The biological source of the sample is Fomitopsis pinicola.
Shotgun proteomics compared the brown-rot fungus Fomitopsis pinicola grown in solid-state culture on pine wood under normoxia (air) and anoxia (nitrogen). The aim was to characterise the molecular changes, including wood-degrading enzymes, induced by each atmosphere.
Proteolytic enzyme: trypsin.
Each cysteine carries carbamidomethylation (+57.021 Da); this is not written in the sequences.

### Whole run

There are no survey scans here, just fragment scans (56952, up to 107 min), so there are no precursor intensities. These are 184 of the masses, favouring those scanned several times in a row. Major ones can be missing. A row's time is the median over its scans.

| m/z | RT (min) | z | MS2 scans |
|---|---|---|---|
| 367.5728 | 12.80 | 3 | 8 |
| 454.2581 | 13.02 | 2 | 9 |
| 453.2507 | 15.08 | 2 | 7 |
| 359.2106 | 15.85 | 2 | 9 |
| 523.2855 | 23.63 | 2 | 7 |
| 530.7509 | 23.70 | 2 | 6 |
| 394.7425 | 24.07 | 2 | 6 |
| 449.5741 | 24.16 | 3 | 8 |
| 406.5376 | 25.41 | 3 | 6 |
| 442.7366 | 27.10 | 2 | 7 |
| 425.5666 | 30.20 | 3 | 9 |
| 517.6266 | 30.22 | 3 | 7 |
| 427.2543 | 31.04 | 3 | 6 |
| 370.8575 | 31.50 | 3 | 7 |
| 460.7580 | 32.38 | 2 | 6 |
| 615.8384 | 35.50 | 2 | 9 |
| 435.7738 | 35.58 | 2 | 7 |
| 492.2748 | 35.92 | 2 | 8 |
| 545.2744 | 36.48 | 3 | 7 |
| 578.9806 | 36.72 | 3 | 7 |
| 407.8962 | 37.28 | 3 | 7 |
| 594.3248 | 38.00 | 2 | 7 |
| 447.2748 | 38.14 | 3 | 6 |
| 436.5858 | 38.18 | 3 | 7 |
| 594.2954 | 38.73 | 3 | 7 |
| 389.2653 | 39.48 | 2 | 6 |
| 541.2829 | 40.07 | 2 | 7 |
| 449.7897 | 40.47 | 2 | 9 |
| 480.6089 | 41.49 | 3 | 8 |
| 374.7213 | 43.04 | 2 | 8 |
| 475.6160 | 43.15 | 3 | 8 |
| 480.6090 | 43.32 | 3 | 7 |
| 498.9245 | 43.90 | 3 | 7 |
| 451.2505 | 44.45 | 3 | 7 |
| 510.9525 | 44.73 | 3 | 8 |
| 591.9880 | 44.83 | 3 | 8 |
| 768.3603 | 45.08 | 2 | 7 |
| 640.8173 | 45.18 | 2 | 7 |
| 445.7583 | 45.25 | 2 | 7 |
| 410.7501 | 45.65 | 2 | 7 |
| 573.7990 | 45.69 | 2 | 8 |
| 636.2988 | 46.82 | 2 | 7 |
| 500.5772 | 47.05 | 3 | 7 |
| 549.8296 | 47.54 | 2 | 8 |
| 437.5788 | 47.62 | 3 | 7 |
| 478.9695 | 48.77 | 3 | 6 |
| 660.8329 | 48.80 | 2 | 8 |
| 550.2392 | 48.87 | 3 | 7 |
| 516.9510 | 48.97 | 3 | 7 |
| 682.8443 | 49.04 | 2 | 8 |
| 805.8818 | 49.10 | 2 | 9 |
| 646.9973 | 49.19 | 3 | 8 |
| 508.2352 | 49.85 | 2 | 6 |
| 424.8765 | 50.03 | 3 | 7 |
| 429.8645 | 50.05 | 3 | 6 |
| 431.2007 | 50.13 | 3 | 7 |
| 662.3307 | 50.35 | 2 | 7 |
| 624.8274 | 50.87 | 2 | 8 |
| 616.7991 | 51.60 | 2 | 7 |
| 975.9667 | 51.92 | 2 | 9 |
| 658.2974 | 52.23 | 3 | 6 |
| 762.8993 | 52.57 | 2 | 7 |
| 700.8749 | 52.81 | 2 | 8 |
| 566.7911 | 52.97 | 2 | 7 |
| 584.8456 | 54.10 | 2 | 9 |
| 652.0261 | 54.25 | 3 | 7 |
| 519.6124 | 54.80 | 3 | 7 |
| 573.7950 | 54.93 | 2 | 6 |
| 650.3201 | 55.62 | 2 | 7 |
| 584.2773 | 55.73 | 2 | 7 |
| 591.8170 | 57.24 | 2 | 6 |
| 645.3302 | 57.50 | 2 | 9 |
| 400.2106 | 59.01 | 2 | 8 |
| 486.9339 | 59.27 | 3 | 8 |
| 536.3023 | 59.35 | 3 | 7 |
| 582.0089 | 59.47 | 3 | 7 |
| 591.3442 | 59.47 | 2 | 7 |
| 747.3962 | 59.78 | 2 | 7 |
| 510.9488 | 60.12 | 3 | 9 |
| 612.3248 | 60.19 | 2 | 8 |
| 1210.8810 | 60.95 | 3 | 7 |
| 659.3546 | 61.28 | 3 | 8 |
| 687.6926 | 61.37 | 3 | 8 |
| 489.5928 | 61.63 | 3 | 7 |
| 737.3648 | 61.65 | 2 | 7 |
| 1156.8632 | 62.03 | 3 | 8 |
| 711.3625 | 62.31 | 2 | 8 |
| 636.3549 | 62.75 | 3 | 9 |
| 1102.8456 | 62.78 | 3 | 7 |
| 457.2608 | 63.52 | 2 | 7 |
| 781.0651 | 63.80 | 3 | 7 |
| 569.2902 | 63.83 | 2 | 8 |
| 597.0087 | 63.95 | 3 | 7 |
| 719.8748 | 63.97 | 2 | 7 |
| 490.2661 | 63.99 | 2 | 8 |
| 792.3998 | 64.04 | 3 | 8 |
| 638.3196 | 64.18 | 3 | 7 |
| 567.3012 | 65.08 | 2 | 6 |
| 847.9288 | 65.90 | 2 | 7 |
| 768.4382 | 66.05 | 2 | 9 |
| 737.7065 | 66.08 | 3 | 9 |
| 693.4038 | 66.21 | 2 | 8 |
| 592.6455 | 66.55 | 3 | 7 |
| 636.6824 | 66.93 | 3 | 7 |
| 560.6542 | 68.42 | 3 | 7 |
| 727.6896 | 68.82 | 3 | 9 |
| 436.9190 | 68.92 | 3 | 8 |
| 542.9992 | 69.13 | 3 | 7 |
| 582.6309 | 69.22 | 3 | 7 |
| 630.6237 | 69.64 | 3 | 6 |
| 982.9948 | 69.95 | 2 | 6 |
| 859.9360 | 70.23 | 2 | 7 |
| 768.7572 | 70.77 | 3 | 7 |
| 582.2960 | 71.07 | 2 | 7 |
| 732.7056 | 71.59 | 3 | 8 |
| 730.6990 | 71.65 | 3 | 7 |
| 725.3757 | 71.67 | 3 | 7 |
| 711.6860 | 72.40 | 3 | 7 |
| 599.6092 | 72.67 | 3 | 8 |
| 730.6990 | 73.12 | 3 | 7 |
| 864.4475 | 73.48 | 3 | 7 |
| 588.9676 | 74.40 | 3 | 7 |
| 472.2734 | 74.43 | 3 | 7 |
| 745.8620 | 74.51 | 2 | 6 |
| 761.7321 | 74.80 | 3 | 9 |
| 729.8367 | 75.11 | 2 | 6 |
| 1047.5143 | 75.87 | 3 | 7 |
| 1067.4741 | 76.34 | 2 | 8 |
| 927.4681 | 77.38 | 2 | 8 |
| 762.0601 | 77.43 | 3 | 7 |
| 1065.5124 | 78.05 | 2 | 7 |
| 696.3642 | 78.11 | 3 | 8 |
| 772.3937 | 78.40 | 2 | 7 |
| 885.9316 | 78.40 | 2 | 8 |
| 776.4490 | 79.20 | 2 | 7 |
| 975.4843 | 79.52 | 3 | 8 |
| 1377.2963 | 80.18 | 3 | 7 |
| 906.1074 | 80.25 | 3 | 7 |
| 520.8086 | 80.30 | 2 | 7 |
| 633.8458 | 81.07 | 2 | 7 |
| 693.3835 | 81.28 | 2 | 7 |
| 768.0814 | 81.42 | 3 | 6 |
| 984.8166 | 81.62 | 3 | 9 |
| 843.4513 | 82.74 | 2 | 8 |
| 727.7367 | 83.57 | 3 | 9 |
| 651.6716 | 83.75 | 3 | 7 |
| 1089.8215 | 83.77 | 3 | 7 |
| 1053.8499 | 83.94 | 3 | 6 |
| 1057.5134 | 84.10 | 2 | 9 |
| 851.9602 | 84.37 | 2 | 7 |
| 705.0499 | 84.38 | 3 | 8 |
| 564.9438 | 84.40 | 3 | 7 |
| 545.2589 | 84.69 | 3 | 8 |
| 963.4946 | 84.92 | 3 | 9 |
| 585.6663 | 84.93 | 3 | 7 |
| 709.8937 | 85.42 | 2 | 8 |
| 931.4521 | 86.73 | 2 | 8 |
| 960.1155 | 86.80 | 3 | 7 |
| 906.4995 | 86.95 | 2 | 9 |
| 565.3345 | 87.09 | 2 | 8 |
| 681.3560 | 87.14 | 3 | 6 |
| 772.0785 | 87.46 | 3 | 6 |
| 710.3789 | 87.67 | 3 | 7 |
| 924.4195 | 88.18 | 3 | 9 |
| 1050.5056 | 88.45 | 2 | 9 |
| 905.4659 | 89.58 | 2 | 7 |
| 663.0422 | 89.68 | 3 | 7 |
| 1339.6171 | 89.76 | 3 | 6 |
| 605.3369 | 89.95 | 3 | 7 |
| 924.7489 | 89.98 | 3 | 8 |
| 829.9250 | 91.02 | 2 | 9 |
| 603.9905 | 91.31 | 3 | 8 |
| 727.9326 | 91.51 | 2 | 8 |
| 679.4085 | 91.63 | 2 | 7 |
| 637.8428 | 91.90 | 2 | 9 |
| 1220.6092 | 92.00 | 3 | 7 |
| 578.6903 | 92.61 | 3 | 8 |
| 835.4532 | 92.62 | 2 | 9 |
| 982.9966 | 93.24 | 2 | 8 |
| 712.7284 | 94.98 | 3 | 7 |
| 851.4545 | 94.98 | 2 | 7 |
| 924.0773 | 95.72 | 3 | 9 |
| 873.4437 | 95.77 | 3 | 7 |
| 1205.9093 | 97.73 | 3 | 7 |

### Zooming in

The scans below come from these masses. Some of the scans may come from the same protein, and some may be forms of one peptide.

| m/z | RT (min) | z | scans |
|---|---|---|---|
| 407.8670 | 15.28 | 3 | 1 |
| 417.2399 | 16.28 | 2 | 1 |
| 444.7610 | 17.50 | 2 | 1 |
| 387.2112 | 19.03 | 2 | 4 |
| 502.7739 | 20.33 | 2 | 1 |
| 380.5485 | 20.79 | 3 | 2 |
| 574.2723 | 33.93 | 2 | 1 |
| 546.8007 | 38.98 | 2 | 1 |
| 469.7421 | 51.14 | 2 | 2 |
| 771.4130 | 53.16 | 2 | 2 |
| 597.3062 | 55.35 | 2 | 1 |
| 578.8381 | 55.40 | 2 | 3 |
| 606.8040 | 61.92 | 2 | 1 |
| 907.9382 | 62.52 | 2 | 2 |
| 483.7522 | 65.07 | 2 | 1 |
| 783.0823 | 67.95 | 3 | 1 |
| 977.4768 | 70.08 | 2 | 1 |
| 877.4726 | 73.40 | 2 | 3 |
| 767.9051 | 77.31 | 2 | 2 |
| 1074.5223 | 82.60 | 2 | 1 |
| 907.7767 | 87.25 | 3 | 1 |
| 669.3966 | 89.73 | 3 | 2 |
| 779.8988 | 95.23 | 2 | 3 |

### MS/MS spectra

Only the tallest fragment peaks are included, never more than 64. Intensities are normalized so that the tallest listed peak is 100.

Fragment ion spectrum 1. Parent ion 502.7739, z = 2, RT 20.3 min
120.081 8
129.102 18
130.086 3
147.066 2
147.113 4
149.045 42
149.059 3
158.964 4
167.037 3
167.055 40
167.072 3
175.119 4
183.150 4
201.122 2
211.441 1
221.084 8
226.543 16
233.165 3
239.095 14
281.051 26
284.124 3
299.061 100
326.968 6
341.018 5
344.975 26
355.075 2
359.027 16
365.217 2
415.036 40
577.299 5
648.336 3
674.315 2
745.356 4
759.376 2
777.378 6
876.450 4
Peak identities: [(147.11, "y1 +K"), (365.22, "y3 +AF"), (577.30, "y5 +PD"), (648.34, "y6 +A"), (777.38, "y7 +E"), (876.45, "y8 +V"), (129.10, "y1-H2O"), (130.09, "y1-NH3"), (759.38, "y7-H2O"), (120.08, "Imm-F")]
Ranking: {"KVEAPDAFK": "90%"}
Source protein: Uncharacterized protein (FOMPIDRAFT_97285, S8ECV4, Fomitopsis schrenkii)

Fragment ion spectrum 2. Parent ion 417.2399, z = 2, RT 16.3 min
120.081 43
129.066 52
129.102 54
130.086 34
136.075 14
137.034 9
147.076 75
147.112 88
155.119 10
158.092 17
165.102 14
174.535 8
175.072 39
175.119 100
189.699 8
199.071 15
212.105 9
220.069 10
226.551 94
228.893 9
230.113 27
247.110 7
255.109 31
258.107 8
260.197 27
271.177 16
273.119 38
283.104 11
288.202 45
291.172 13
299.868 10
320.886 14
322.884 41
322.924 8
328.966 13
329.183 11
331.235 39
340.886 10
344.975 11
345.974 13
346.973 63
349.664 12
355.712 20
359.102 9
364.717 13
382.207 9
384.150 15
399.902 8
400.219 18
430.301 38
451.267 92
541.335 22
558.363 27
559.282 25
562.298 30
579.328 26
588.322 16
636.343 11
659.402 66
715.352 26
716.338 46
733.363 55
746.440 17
Peak identities: [(147.11, "y1 +K"), (260.20, "y2 +L"), (331.24, "y3 +A"), (430.30, "y4 +V"), (558.36, "y5 +Q"), (659.40, "y6 +T"), (746.44, "y7 +S"), (175.07, "b2 +SS"), (129.10, "y1-H2O"), (130.09, "y1-NH3"), (541.34, "y5-NH3"), (364.72, "y7-H2O^2"), (258.11, "b3-H2O"), (147.08, "a2"), (329.18, "internal TQV"), (400.22, "internal TQVA")]
Ranking: {"SSTQVALK": "99%"}
Source protein: Uncharacterized protein (FOMPIDRAFT_97285, S8ECV4, Fomitopsis schrenkii)

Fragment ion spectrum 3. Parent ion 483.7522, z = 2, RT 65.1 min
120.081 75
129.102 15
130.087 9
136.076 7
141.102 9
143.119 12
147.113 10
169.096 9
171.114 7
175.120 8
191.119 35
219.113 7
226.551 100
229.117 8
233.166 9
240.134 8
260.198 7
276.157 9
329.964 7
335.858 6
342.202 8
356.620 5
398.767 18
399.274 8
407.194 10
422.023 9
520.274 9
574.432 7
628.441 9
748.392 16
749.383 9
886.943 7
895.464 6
Peak identities: [(147.11, "y1 +K"), (276.16, "y2 +E"), (407.19, "y3 +M"), (520.27, "y4 +L"), (748.39, "y6 +DL"), (895.46, "y7 +F"), (219.11, "b2 +AF"), (129.10, "y1-H2O"), (130.09, "y1-NH3"), (191.12, "a2"), (342.20, "internal DLL"), (120.08, "Imm-F")]
Ranking: {"AFDLLMEK": "99%"}
Source protein: Actin-like ATPase domain-containing protein (DAEQUDRAFT_674843, A0A165N4L9, Daedalea quercina)

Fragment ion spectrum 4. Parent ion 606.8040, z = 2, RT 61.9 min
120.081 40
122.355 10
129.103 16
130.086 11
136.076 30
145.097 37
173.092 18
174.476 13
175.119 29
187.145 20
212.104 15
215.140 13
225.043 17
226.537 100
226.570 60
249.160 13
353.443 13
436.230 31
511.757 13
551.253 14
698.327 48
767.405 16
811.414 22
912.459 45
Peak identities: [(175.12, "y1 +R"), (436.23, "y3 +FN"), (551.25, "y4 +D"), (698.33, "y5 +F"), (811.41, "y6 +I"), (912.46, "y7 +T"), (173.09, "b2 +TA"), (511.76, "y8-H2O^2"), (145.10, "a2"), (187.15, "internal TI-CO"), (215.14, "internal TI"), (120.08, "Imm-F")]
Ranking: {"TAQTIFDFNR": "99%"}
Source protein: Uncharacterized protein (FOMPIDRAFT_97285, S8ECV4, Fomitopsis schrenkii)

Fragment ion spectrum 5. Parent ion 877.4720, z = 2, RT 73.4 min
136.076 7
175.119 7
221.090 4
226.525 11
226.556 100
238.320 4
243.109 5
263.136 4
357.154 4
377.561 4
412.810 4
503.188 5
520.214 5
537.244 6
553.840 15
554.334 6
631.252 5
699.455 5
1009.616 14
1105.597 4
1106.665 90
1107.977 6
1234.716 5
Peak identities: [(175.12, "y1 +R"), (699.46, "y6"), (1009.62, "y9 +PNV"), (1106.67, "y10 +P"), (553.84, "y10^2"), (1234.72, "y11 +Q"), (221.09, "b2 +YG"), (520.21, "b5 +ANN"), (503.19, "b5-NH3"), (631.25, "b6-NH3"), (243.11, "internal NQ"), (357.15, "internal NNQ"), (136.08, "Imm-Y")]
Ranking: {"YGANNQPPNVLNLALR": "90%"}
Source protein: Uncharacterized protein (FOMPIDRAFT_97285, S8ECV4, Fomitopsis schrenkii)

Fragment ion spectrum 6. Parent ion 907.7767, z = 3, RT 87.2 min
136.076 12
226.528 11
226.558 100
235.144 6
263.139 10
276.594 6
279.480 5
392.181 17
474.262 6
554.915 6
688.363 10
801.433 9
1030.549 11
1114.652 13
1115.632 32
Peak identities: [(474.26, "y4"), (688.36, "y6 +VD"), (263.14, "b2 +YV"), (392.18, "b3 +E"), (235.14, "a2"), (136.08, "Imm-Y")]
Ranking: {"YVEVPGGSNNNNYANVDLIVDVAER": "60%"}
Source protein: Uncharacterized protein (FOMPIDRAFT_97285, S8ECV4, Fomitopsis schrenkii), if the peptide is right

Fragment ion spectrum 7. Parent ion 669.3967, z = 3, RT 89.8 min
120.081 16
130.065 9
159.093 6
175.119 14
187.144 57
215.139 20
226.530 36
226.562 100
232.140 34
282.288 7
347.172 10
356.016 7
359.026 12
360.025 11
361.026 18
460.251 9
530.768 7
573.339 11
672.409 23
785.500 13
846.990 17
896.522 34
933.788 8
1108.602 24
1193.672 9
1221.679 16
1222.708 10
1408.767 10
Peak identities: [(175.12, "y1 +R"), (232.14, "y2 +G"), (347.17, "y3 +D"), (460.25, "y4 +L"), (573.34, "y5 +L"), (672.41, "y6 +V"), (785.50, "y7 +L"), (846.99, "y17^2"), (896.52, "y18^2 +V"), (215.14, "b2 +TL"), (1108.60, "b12"), (1221.68, "b13 +L"), (187.14, "a2")]
Ranking: {"TLVGARPLADGGLLVLLDGR": "99%"}
Source protein: Uncharacterized protein (FOMPIDRAFT_97285, S8ECV4, Fomitopsis schrenkii)

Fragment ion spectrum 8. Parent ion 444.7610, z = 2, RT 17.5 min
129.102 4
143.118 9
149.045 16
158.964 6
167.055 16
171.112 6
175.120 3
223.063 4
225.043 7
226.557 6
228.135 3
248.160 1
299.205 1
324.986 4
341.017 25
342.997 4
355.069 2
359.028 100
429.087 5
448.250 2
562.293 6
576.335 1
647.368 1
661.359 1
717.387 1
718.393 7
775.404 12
Peak identities: [(248.16, "y2 +TK"), (576.34, "y5 +TLN"), (647.37, "y6 +A"), (171.11, "b2 +AV"), (129.10, "y1-H2O"), (143.12, "a2")]
Ranking: {"AVAATLNTK": "90%"}
Source protein: 26S proteasome subunit P45 (DAEQUDRAFT_397278, A0A165NTC5, Daedalea quercina)

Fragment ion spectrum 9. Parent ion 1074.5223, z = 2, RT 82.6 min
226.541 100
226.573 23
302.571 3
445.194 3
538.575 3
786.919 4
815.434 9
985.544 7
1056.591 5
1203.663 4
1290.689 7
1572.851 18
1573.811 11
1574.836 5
Peak identities: [(815.43, "y8"), (985.54, "y10 +GI"), (1056.59, "y11 +A"), (1203.66, "y12 +F"), (1290.69, "y13 +S"), (1572.85, "y17"), (786.92, "y17^2")]
Ranking: {"MSLEDPGGASFAGIGGLGEQVR": "90%"}
Source protein: 26S proteasome subunit P45 (DAEQUDRAFT_397278, A0A165NTC5, Daedalea quercina)

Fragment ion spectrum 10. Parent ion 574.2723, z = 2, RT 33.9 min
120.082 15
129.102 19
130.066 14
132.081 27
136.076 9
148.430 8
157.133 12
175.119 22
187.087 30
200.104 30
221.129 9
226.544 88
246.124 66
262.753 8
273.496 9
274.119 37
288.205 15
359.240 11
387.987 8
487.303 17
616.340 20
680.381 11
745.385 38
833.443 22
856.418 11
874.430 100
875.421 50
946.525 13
Peak identities: [(175.12, "y1 +R"), (288.21, "y2 +I"), (359.24, "y3 +A"), (487.30, "y4 +Q"), (616.34, "y5 +E"), (745.39, "y6 +E"), (874.43, "y7 +E"), (274.12, "b2 +SW"), (856.42, "y7-H2O"), (246.12, "a2"), (200.10, "internal QA")]
Ranking: {"SWEEEQAIR": "99%"}
Source protein: Uncharacterized protein (FOMPIDRAFT_97285, S8ECV4, Fomitopsis schrenkii)

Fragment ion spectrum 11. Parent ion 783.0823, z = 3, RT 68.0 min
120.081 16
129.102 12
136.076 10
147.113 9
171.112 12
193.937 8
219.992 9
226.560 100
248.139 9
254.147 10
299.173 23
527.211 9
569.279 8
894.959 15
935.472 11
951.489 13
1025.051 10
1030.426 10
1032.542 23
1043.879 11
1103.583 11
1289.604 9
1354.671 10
Peak identities: [(147.11, "y1 +K"), (935.47, "y9"), (1032.54, "y10 +P"), (1103.58, "y11 +A"), (894.96, "y18^2"), (951.49, "y19^2 +I"), (1025.05, "y20^2 +F"), (171.11, "b2 +VA"), (299.17, "b3 +Q"), (129.10, "y1-H2O"), (120.08, "Imm-F")]
Ranking: {"VAQFIGGNTLDKAPSGPVSDFVK": "90%"}
Source protein: Uncharacterized protein (FOMPIDRAFT_97285, S8ECV4, Fomitopsis schrenkii)

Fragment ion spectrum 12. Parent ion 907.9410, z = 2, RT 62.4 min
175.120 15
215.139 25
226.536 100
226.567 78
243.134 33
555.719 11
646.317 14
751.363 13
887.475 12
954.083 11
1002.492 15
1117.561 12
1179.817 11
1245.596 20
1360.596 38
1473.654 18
Peak identities: [(175.12, "y1 +R"), (646.32, "y5"), (887.48, "y7 +QL"), (1002.49, "y8 +D"), (1360.60, "y11 +DEN"), (1473.65, "y12 +L"), (243.13, "b2 +EL"), (215.14, "a2")]
Ranking: {"ELVLDENDQLQEVDR": "99%"}
Source protein: Uncharacterized protein (FOMPIDRAFT_97285, S8ECV4, Fomitopsis schrenkii)

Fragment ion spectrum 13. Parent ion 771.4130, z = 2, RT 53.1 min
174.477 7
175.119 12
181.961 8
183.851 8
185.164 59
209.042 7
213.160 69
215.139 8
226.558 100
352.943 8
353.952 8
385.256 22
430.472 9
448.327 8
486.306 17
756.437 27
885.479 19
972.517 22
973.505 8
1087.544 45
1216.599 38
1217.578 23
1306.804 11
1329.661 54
Peak identities: [(175.12, "y1 +R"), (385.26, "y3 +PI"), (486.31, "y4 +T"), (756.44, "y7 +GNV"), (885.48, "y8 +E"), (972.52, "y9 +S"), (1087.54, "y10 +D"), (1216.60, "y11 +E"), (1329.66, "y12 +L"), (213.16, "b2 +IV"), (185.16, "a2")]
Ranking: {"IVLEDSEGNVTPIR": "99%"}
Source protein: Uncharacterized protein (FOMPIDRAFT_97285, S8ECV4, Fomitopsis schrenkii)

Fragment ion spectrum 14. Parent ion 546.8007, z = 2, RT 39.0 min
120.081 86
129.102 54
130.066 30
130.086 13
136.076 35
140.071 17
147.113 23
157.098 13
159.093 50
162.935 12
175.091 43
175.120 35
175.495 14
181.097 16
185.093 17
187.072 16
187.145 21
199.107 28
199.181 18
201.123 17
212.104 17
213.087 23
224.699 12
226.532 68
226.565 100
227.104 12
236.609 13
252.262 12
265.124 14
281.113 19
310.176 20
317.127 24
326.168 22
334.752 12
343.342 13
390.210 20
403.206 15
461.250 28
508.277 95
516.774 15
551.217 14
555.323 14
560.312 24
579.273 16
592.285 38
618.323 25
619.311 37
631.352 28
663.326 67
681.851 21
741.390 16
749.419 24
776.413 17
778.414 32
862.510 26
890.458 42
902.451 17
Peak identities: [(147.11, "y1 +K"), (310.18, "y2 +Y"), (508.28, "y4 +PT"), (749.42, "y6 +LQ"), (862.51, "y7 +L"), (129.10, "y1-H2O"), (130.09, "y1-NH3"), (618.32, "y5-H2O"), (619.31, "y5-NH3"), (213.09, "b2-H2O"), (326.17, "b3-H2O"), (136.08, "Imm-Y")]
Ranking: {"ETLLQPTYK": "99%"}
Source protein: Uncharacterized protein (FOMPIDRAFT_97285, S8ECV4, Fomitopsis schrenkii)
Probably co-isolated: MANLACIGSR, charge 2, m/z 546.77; its peaks: y1 175.12, b3 317.13, y5 592.29, y6 663.33, y7 776.41, y8 890.46

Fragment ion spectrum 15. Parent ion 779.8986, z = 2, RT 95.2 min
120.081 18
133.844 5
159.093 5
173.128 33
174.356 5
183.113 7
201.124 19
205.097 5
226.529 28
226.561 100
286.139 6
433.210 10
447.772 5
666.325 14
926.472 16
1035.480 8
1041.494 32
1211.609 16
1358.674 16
Peak identities: [(666.33, "y5"), (926.47, "y7 +FI"), (1041.49, "y8 +D"), (1211.61, "y10 +GI"), (1358.67, "y11 +F"), (201.12, "b2 +TV"), (183.11, "b2-H2O"), (173.13, "a2"), (205.10, "internal FG"), (286.14, "internal GID"), (433.21, "internal FGID"), (120.08, "Imm-F")]
Ranking: {"TVFGIDFIYDNVR": "90%"}
Source protein: Uncharacterized protein (FOMPIDRAFT_97285, S8ECV4, Fomitopsis schrenkii)

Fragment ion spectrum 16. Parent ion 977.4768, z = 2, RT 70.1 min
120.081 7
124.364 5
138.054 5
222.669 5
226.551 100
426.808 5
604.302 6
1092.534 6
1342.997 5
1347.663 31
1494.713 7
Peak identities: [(604.30, "y6"), (1092.53, "y11"), (1347.66, "y14 +PSA"), (1494.71, "b15"), (120.08, "Imm-F")]
Ranking: {"VVTCFPSANGFAVGSVEGR": "60%"}
Source protein: Poly+ RNA export protein (FOMPIDRAFT_158690, S8FJY3, Fomitopsis schrenkii), if the peptide is right

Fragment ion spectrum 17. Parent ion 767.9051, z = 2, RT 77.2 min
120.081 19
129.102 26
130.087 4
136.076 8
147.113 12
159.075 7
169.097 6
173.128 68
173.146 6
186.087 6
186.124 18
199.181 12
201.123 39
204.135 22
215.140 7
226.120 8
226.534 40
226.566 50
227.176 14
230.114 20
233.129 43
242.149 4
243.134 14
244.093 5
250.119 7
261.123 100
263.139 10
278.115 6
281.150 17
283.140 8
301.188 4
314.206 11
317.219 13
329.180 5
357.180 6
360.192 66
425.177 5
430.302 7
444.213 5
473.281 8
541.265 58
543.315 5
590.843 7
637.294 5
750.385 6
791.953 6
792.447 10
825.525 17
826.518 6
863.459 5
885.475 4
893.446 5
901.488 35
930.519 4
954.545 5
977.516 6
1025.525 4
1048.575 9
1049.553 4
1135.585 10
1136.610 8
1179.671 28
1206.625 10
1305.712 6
Peak identities: [(543.32, "y5"), (901.49, "y8 +PNF"), (1048.58, "y9 +F"), (1135.59, "y10 +S"), (1206.63, "y11 +A"), (1305.71, "y12 +V"), (159.08, "b2 +TG"), (230.11, "b3 +A"), (329.18, "b4 +V"), (301.19, "a4"), (120.08, "Imm-F")]
Ranking: {"TGAVASFPNFPALSR": "90%"}
Source protein: Uncharacterized protein (FOMPIDRAFT_97285, S8ECV4, Fomitopsis schrenkii)

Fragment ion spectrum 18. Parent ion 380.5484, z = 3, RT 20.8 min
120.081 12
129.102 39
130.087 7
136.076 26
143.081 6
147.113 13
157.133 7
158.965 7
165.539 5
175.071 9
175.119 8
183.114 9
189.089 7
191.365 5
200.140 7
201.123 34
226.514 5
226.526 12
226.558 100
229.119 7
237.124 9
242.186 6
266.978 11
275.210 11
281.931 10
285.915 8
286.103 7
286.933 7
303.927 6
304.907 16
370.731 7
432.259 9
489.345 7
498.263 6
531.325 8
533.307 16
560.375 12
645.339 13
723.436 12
Peak identities: [(147.11, "y1 +K"), (275.21, "y2 +K"), (489.35, "y4 +TL"), (560.38, "y5 +A"), (723.44, "y6 +Y"), (229.12, "b2 +LD"), (129.10, "y1-H2O"), (130.09, "y1-NH3"), (201.12, "a2"), (136.08, "Imm-Y")]
Ranking: {"LDSTYATLKK": "99%"}
Source protein: Uncharacterized protein (FOMPIDRAFT_97285, S8ECV4, Fomitopsis schrenkii)

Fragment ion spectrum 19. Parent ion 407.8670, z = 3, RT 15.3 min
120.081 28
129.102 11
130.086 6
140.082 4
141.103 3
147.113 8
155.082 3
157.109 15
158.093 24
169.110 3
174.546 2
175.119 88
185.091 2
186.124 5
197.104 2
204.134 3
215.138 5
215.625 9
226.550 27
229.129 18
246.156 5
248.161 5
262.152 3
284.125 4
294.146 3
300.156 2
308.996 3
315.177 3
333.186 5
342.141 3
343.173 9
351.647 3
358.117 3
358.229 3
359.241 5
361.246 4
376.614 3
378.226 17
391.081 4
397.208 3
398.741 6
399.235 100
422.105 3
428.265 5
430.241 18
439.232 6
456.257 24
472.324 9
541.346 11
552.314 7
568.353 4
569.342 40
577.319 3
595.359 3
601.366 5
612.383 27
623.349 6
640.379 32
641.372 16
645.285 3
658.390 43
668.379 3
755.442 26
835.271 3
Peak identities: [(175.12, "y1 +R"), (262.15, "y2 +S"), (333.19, "y3 +A"), (430.24, "y4 +P"), (215.63, "y4^2"), (186.12, "b2 +GK"), (645.29, "b7"), (157.11, "y1-H2O"), (158.09, "y1-NH3"), (315.18, "y3-H2O"), (120.08, "Imm-F")]
Ranking: {"GKGDASEFPASR": "99%"}
Source protein: Uncharacterized protein (FOMPIDRAFT_97285, S8ECV4, Fomitopsis schrenkii)

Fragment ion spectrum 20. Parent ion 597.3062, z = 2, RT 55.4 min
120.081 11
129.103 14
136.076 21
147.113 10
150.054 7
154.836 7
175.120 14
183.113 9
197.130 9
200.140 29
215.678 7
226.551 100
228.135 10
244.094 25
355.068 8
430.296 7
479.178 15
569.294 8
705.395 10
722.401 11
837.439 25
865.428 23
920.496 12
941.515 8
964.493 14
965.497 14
Peak identities: [(147.11, "y1 +K"), (837.44, "y7"), (244.09, "b3 +GGE"), (129.10, "y1-H2O"), (479.18, "internal DYEA"), (136.08, "Imm-Y")]
Ranking: {"GGEIDYEAIVK": "99%"}
Source protein: 26S proteasome subunit P45 (DAEQUDRAFT_397278, A0A165NTC5, Daedalea quercina)

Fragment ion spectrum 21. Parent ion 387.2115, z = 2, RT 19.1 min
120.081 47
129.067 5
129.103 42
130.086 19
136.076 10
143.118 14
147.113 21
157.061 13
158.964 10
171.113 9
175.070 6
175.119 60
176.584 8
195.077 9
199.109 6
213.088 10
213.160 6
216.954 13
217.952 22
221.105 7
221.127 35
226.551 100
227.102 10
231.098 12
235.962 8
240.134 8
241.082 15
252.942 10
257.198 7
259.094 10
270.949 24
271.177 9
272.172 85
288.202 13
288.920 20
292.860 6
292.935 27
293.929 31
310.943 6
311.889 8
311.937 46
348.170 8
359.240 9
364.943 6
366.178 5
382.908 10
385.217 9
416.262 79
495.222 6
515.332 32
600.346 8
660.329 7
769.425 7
Peak identities: [(175.12, "y1 +R"), (288.20, "y2 +L"), (359.24, "y3 +A"), (416.26, "y4 +G"), (515.33, "y5 +V"), (259.09, "b2 +EE"), (271.18, "y2-NH3"), (241.08, "b2-H2O"), (231.10, "a2")]
Ranking: {"EEVGALR": "98%"}
Source protein: Uncharacterized protein (FOMPIDRAFT_97285, S8ECV4, Fomitopsis schrenkii)

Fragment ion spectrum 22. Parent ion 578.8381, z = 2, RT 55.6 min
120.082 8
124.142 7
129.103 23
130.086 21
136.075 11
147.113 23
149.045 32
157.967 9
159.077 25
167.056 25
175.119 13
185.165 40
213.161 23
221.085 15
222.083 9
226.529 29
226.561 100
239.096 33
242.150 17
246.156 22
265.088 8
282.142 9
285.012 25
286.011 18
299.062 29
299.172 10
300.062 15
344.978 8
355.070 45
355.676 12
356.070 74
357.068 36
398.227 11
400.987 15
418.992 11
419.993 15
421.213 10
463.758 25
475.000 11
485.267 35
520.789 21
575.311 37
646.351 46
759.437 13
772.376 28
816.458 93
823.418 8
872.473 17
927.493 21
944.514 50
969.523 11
Peak identities: [(175.12, "y1 +R"), (246.16, "y2 +A"), (575.31, "y5 +SLE"), (646.35, "y6 +A"), (759.44, "y7 +L"), (816.46, "y8 +G"), (944.51, "y9 +Q"), (213.16, "b2 +VL"), (927.49, "y9-NH3"), (463.76, "y9-H2O^2"), (520.79, "y10-NH3^2"), (185.17, "a2"), (242.15, "internal GLA"), (299.17, "internal LQG")]
Ranking: {"VLQGLASLEAR": "99%"}
Source protein: Uncharacterized protein (FOMPIDRAFT_97285, S8ECV4, Fomitopsis schrenkii)

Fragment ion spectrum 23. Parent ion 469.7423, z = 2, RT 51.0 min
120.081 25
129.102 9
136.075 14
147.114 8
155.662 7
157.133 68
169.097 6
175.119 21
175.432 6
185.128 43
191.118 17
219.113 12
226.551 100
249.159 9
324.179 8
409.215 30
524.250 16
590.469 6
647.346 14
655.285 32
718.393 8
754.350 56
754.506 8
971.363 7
Peak identities: none
Ranking: unidentified

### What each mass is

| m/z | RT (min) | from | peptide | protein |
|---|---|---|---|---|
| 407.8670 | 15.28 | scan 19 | GKGDASEFPASR | Uncharacterized protein (S8ECV4) |
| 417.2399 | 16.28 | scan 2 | SSTQVALK | Uncharacterized protein (S8ECV4) |
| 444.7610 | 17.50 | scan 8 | AVAATLNTK | 26S proteasome subunit P45 (A0A165NTC5) |
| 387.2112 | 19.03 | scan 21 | EEVGALR | Uncharacterized protein (S8ECV4) |
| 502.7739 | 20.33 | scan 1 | KVEAPDAFK | Uncharacterized protein (S8ECV4) |
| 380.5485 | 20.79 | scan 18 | LDSTYATLKK | Uncharacterized protein (S8ECV4) |
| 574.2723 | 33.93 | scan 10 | SWEEEQAIR | Uncharacterized protein (S8ECV4) |
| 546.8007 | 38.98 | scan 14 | ETLLQPTYK | Uncharacterized protein (S8ECV4) |
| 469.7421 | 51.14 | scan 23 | unknown | - |
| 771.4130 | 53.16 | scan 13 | IVLEDSEGNVTPIR | Uncharacterized protein (S8ECV4) |
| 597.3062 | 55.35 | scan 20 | GGEIDYEAIVK | 26S proteasome subunit P45 (A0A165NTC5) |
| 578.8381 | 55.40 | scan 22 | VLQGLASLEAR | Uncharacterized protein (S8ECV4) |
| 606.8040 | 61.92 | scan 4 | TAQTIFDFNR | Uncharacterized protein (S8ECV4) |
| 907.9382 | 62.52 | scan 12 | ELVLDENDQLQEVDR | Uncharacterized protein (S8ECV4) |
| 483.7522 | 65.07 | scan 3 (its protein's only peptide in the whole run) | AFDLLMEK | Actin-like ATPase domain-containing protein (A0A165N4L9) (rests on one peptide) |
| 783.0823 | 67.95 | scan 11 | VAQFIGGNTLDKAPSGPVSDFVK | Uncharacterized protein (S8ECV4) |
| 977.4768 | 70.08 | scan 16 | VVTCFPSANGFAVGSVEGR (uncertain) | Poly+ RNA export protein (S8FJY3), if the peptide is right |
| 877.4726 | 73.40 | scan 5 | YGANNQPPNVLNLALR | Uncharacterized protein (S8ECV4) |
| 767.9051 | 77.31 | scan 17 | TGAVASFPNFPALSR | Uncharacterized protein (S8ECV4) |
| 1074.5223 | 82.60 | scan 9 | MSLEDPGGASFAGIGGLGEQVR | 26S proteasome subunit P45 (A0A165NTC5) |
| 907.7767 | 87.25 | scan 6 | YVEVPGGSNNNNYANVDLIVDVAER (uncertain) | Uncharacterized protein (S8ECV4), if the peptide is right |
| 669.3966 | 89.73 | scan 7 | TLVGARPLADGGLLVLLDGR | Uncharacterized protein (S8ECV4) |
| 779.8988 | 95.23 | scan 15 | TVFGIDFIYDNVR | Uncharacterized protein (S8ECV4) |

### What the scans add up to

- Scans 1, 2, 4, 5, 7, 10, 11, 12, 13, 14, 15, 17, 18, 19, 21 and 22: 16 peptides of Uncharacterized protein (FOMPIDRAFT_97285, S8ECV4, Fomitopsis schrenkii). These scans cover residues 9-31, 241-249, 594-606, 628-647, 655-661, 848-859, 983-1001, 1157-1171, 1192-1207, 1265-1273, 1412-1425, 1528-1542, 1919-1928, 2033-2042 and 2065-2073 of its 2233 residues. Scan 6 may belong here too.
- Scans 8, 9 and 20: 3 peptides of 26S proteasome subunit P45 (DAEQUDRAFT_397278, A0A165NTC5, Daedalea quercina). These scans cover residues 133-154, 197-205 and 334-344 of its 399 residues.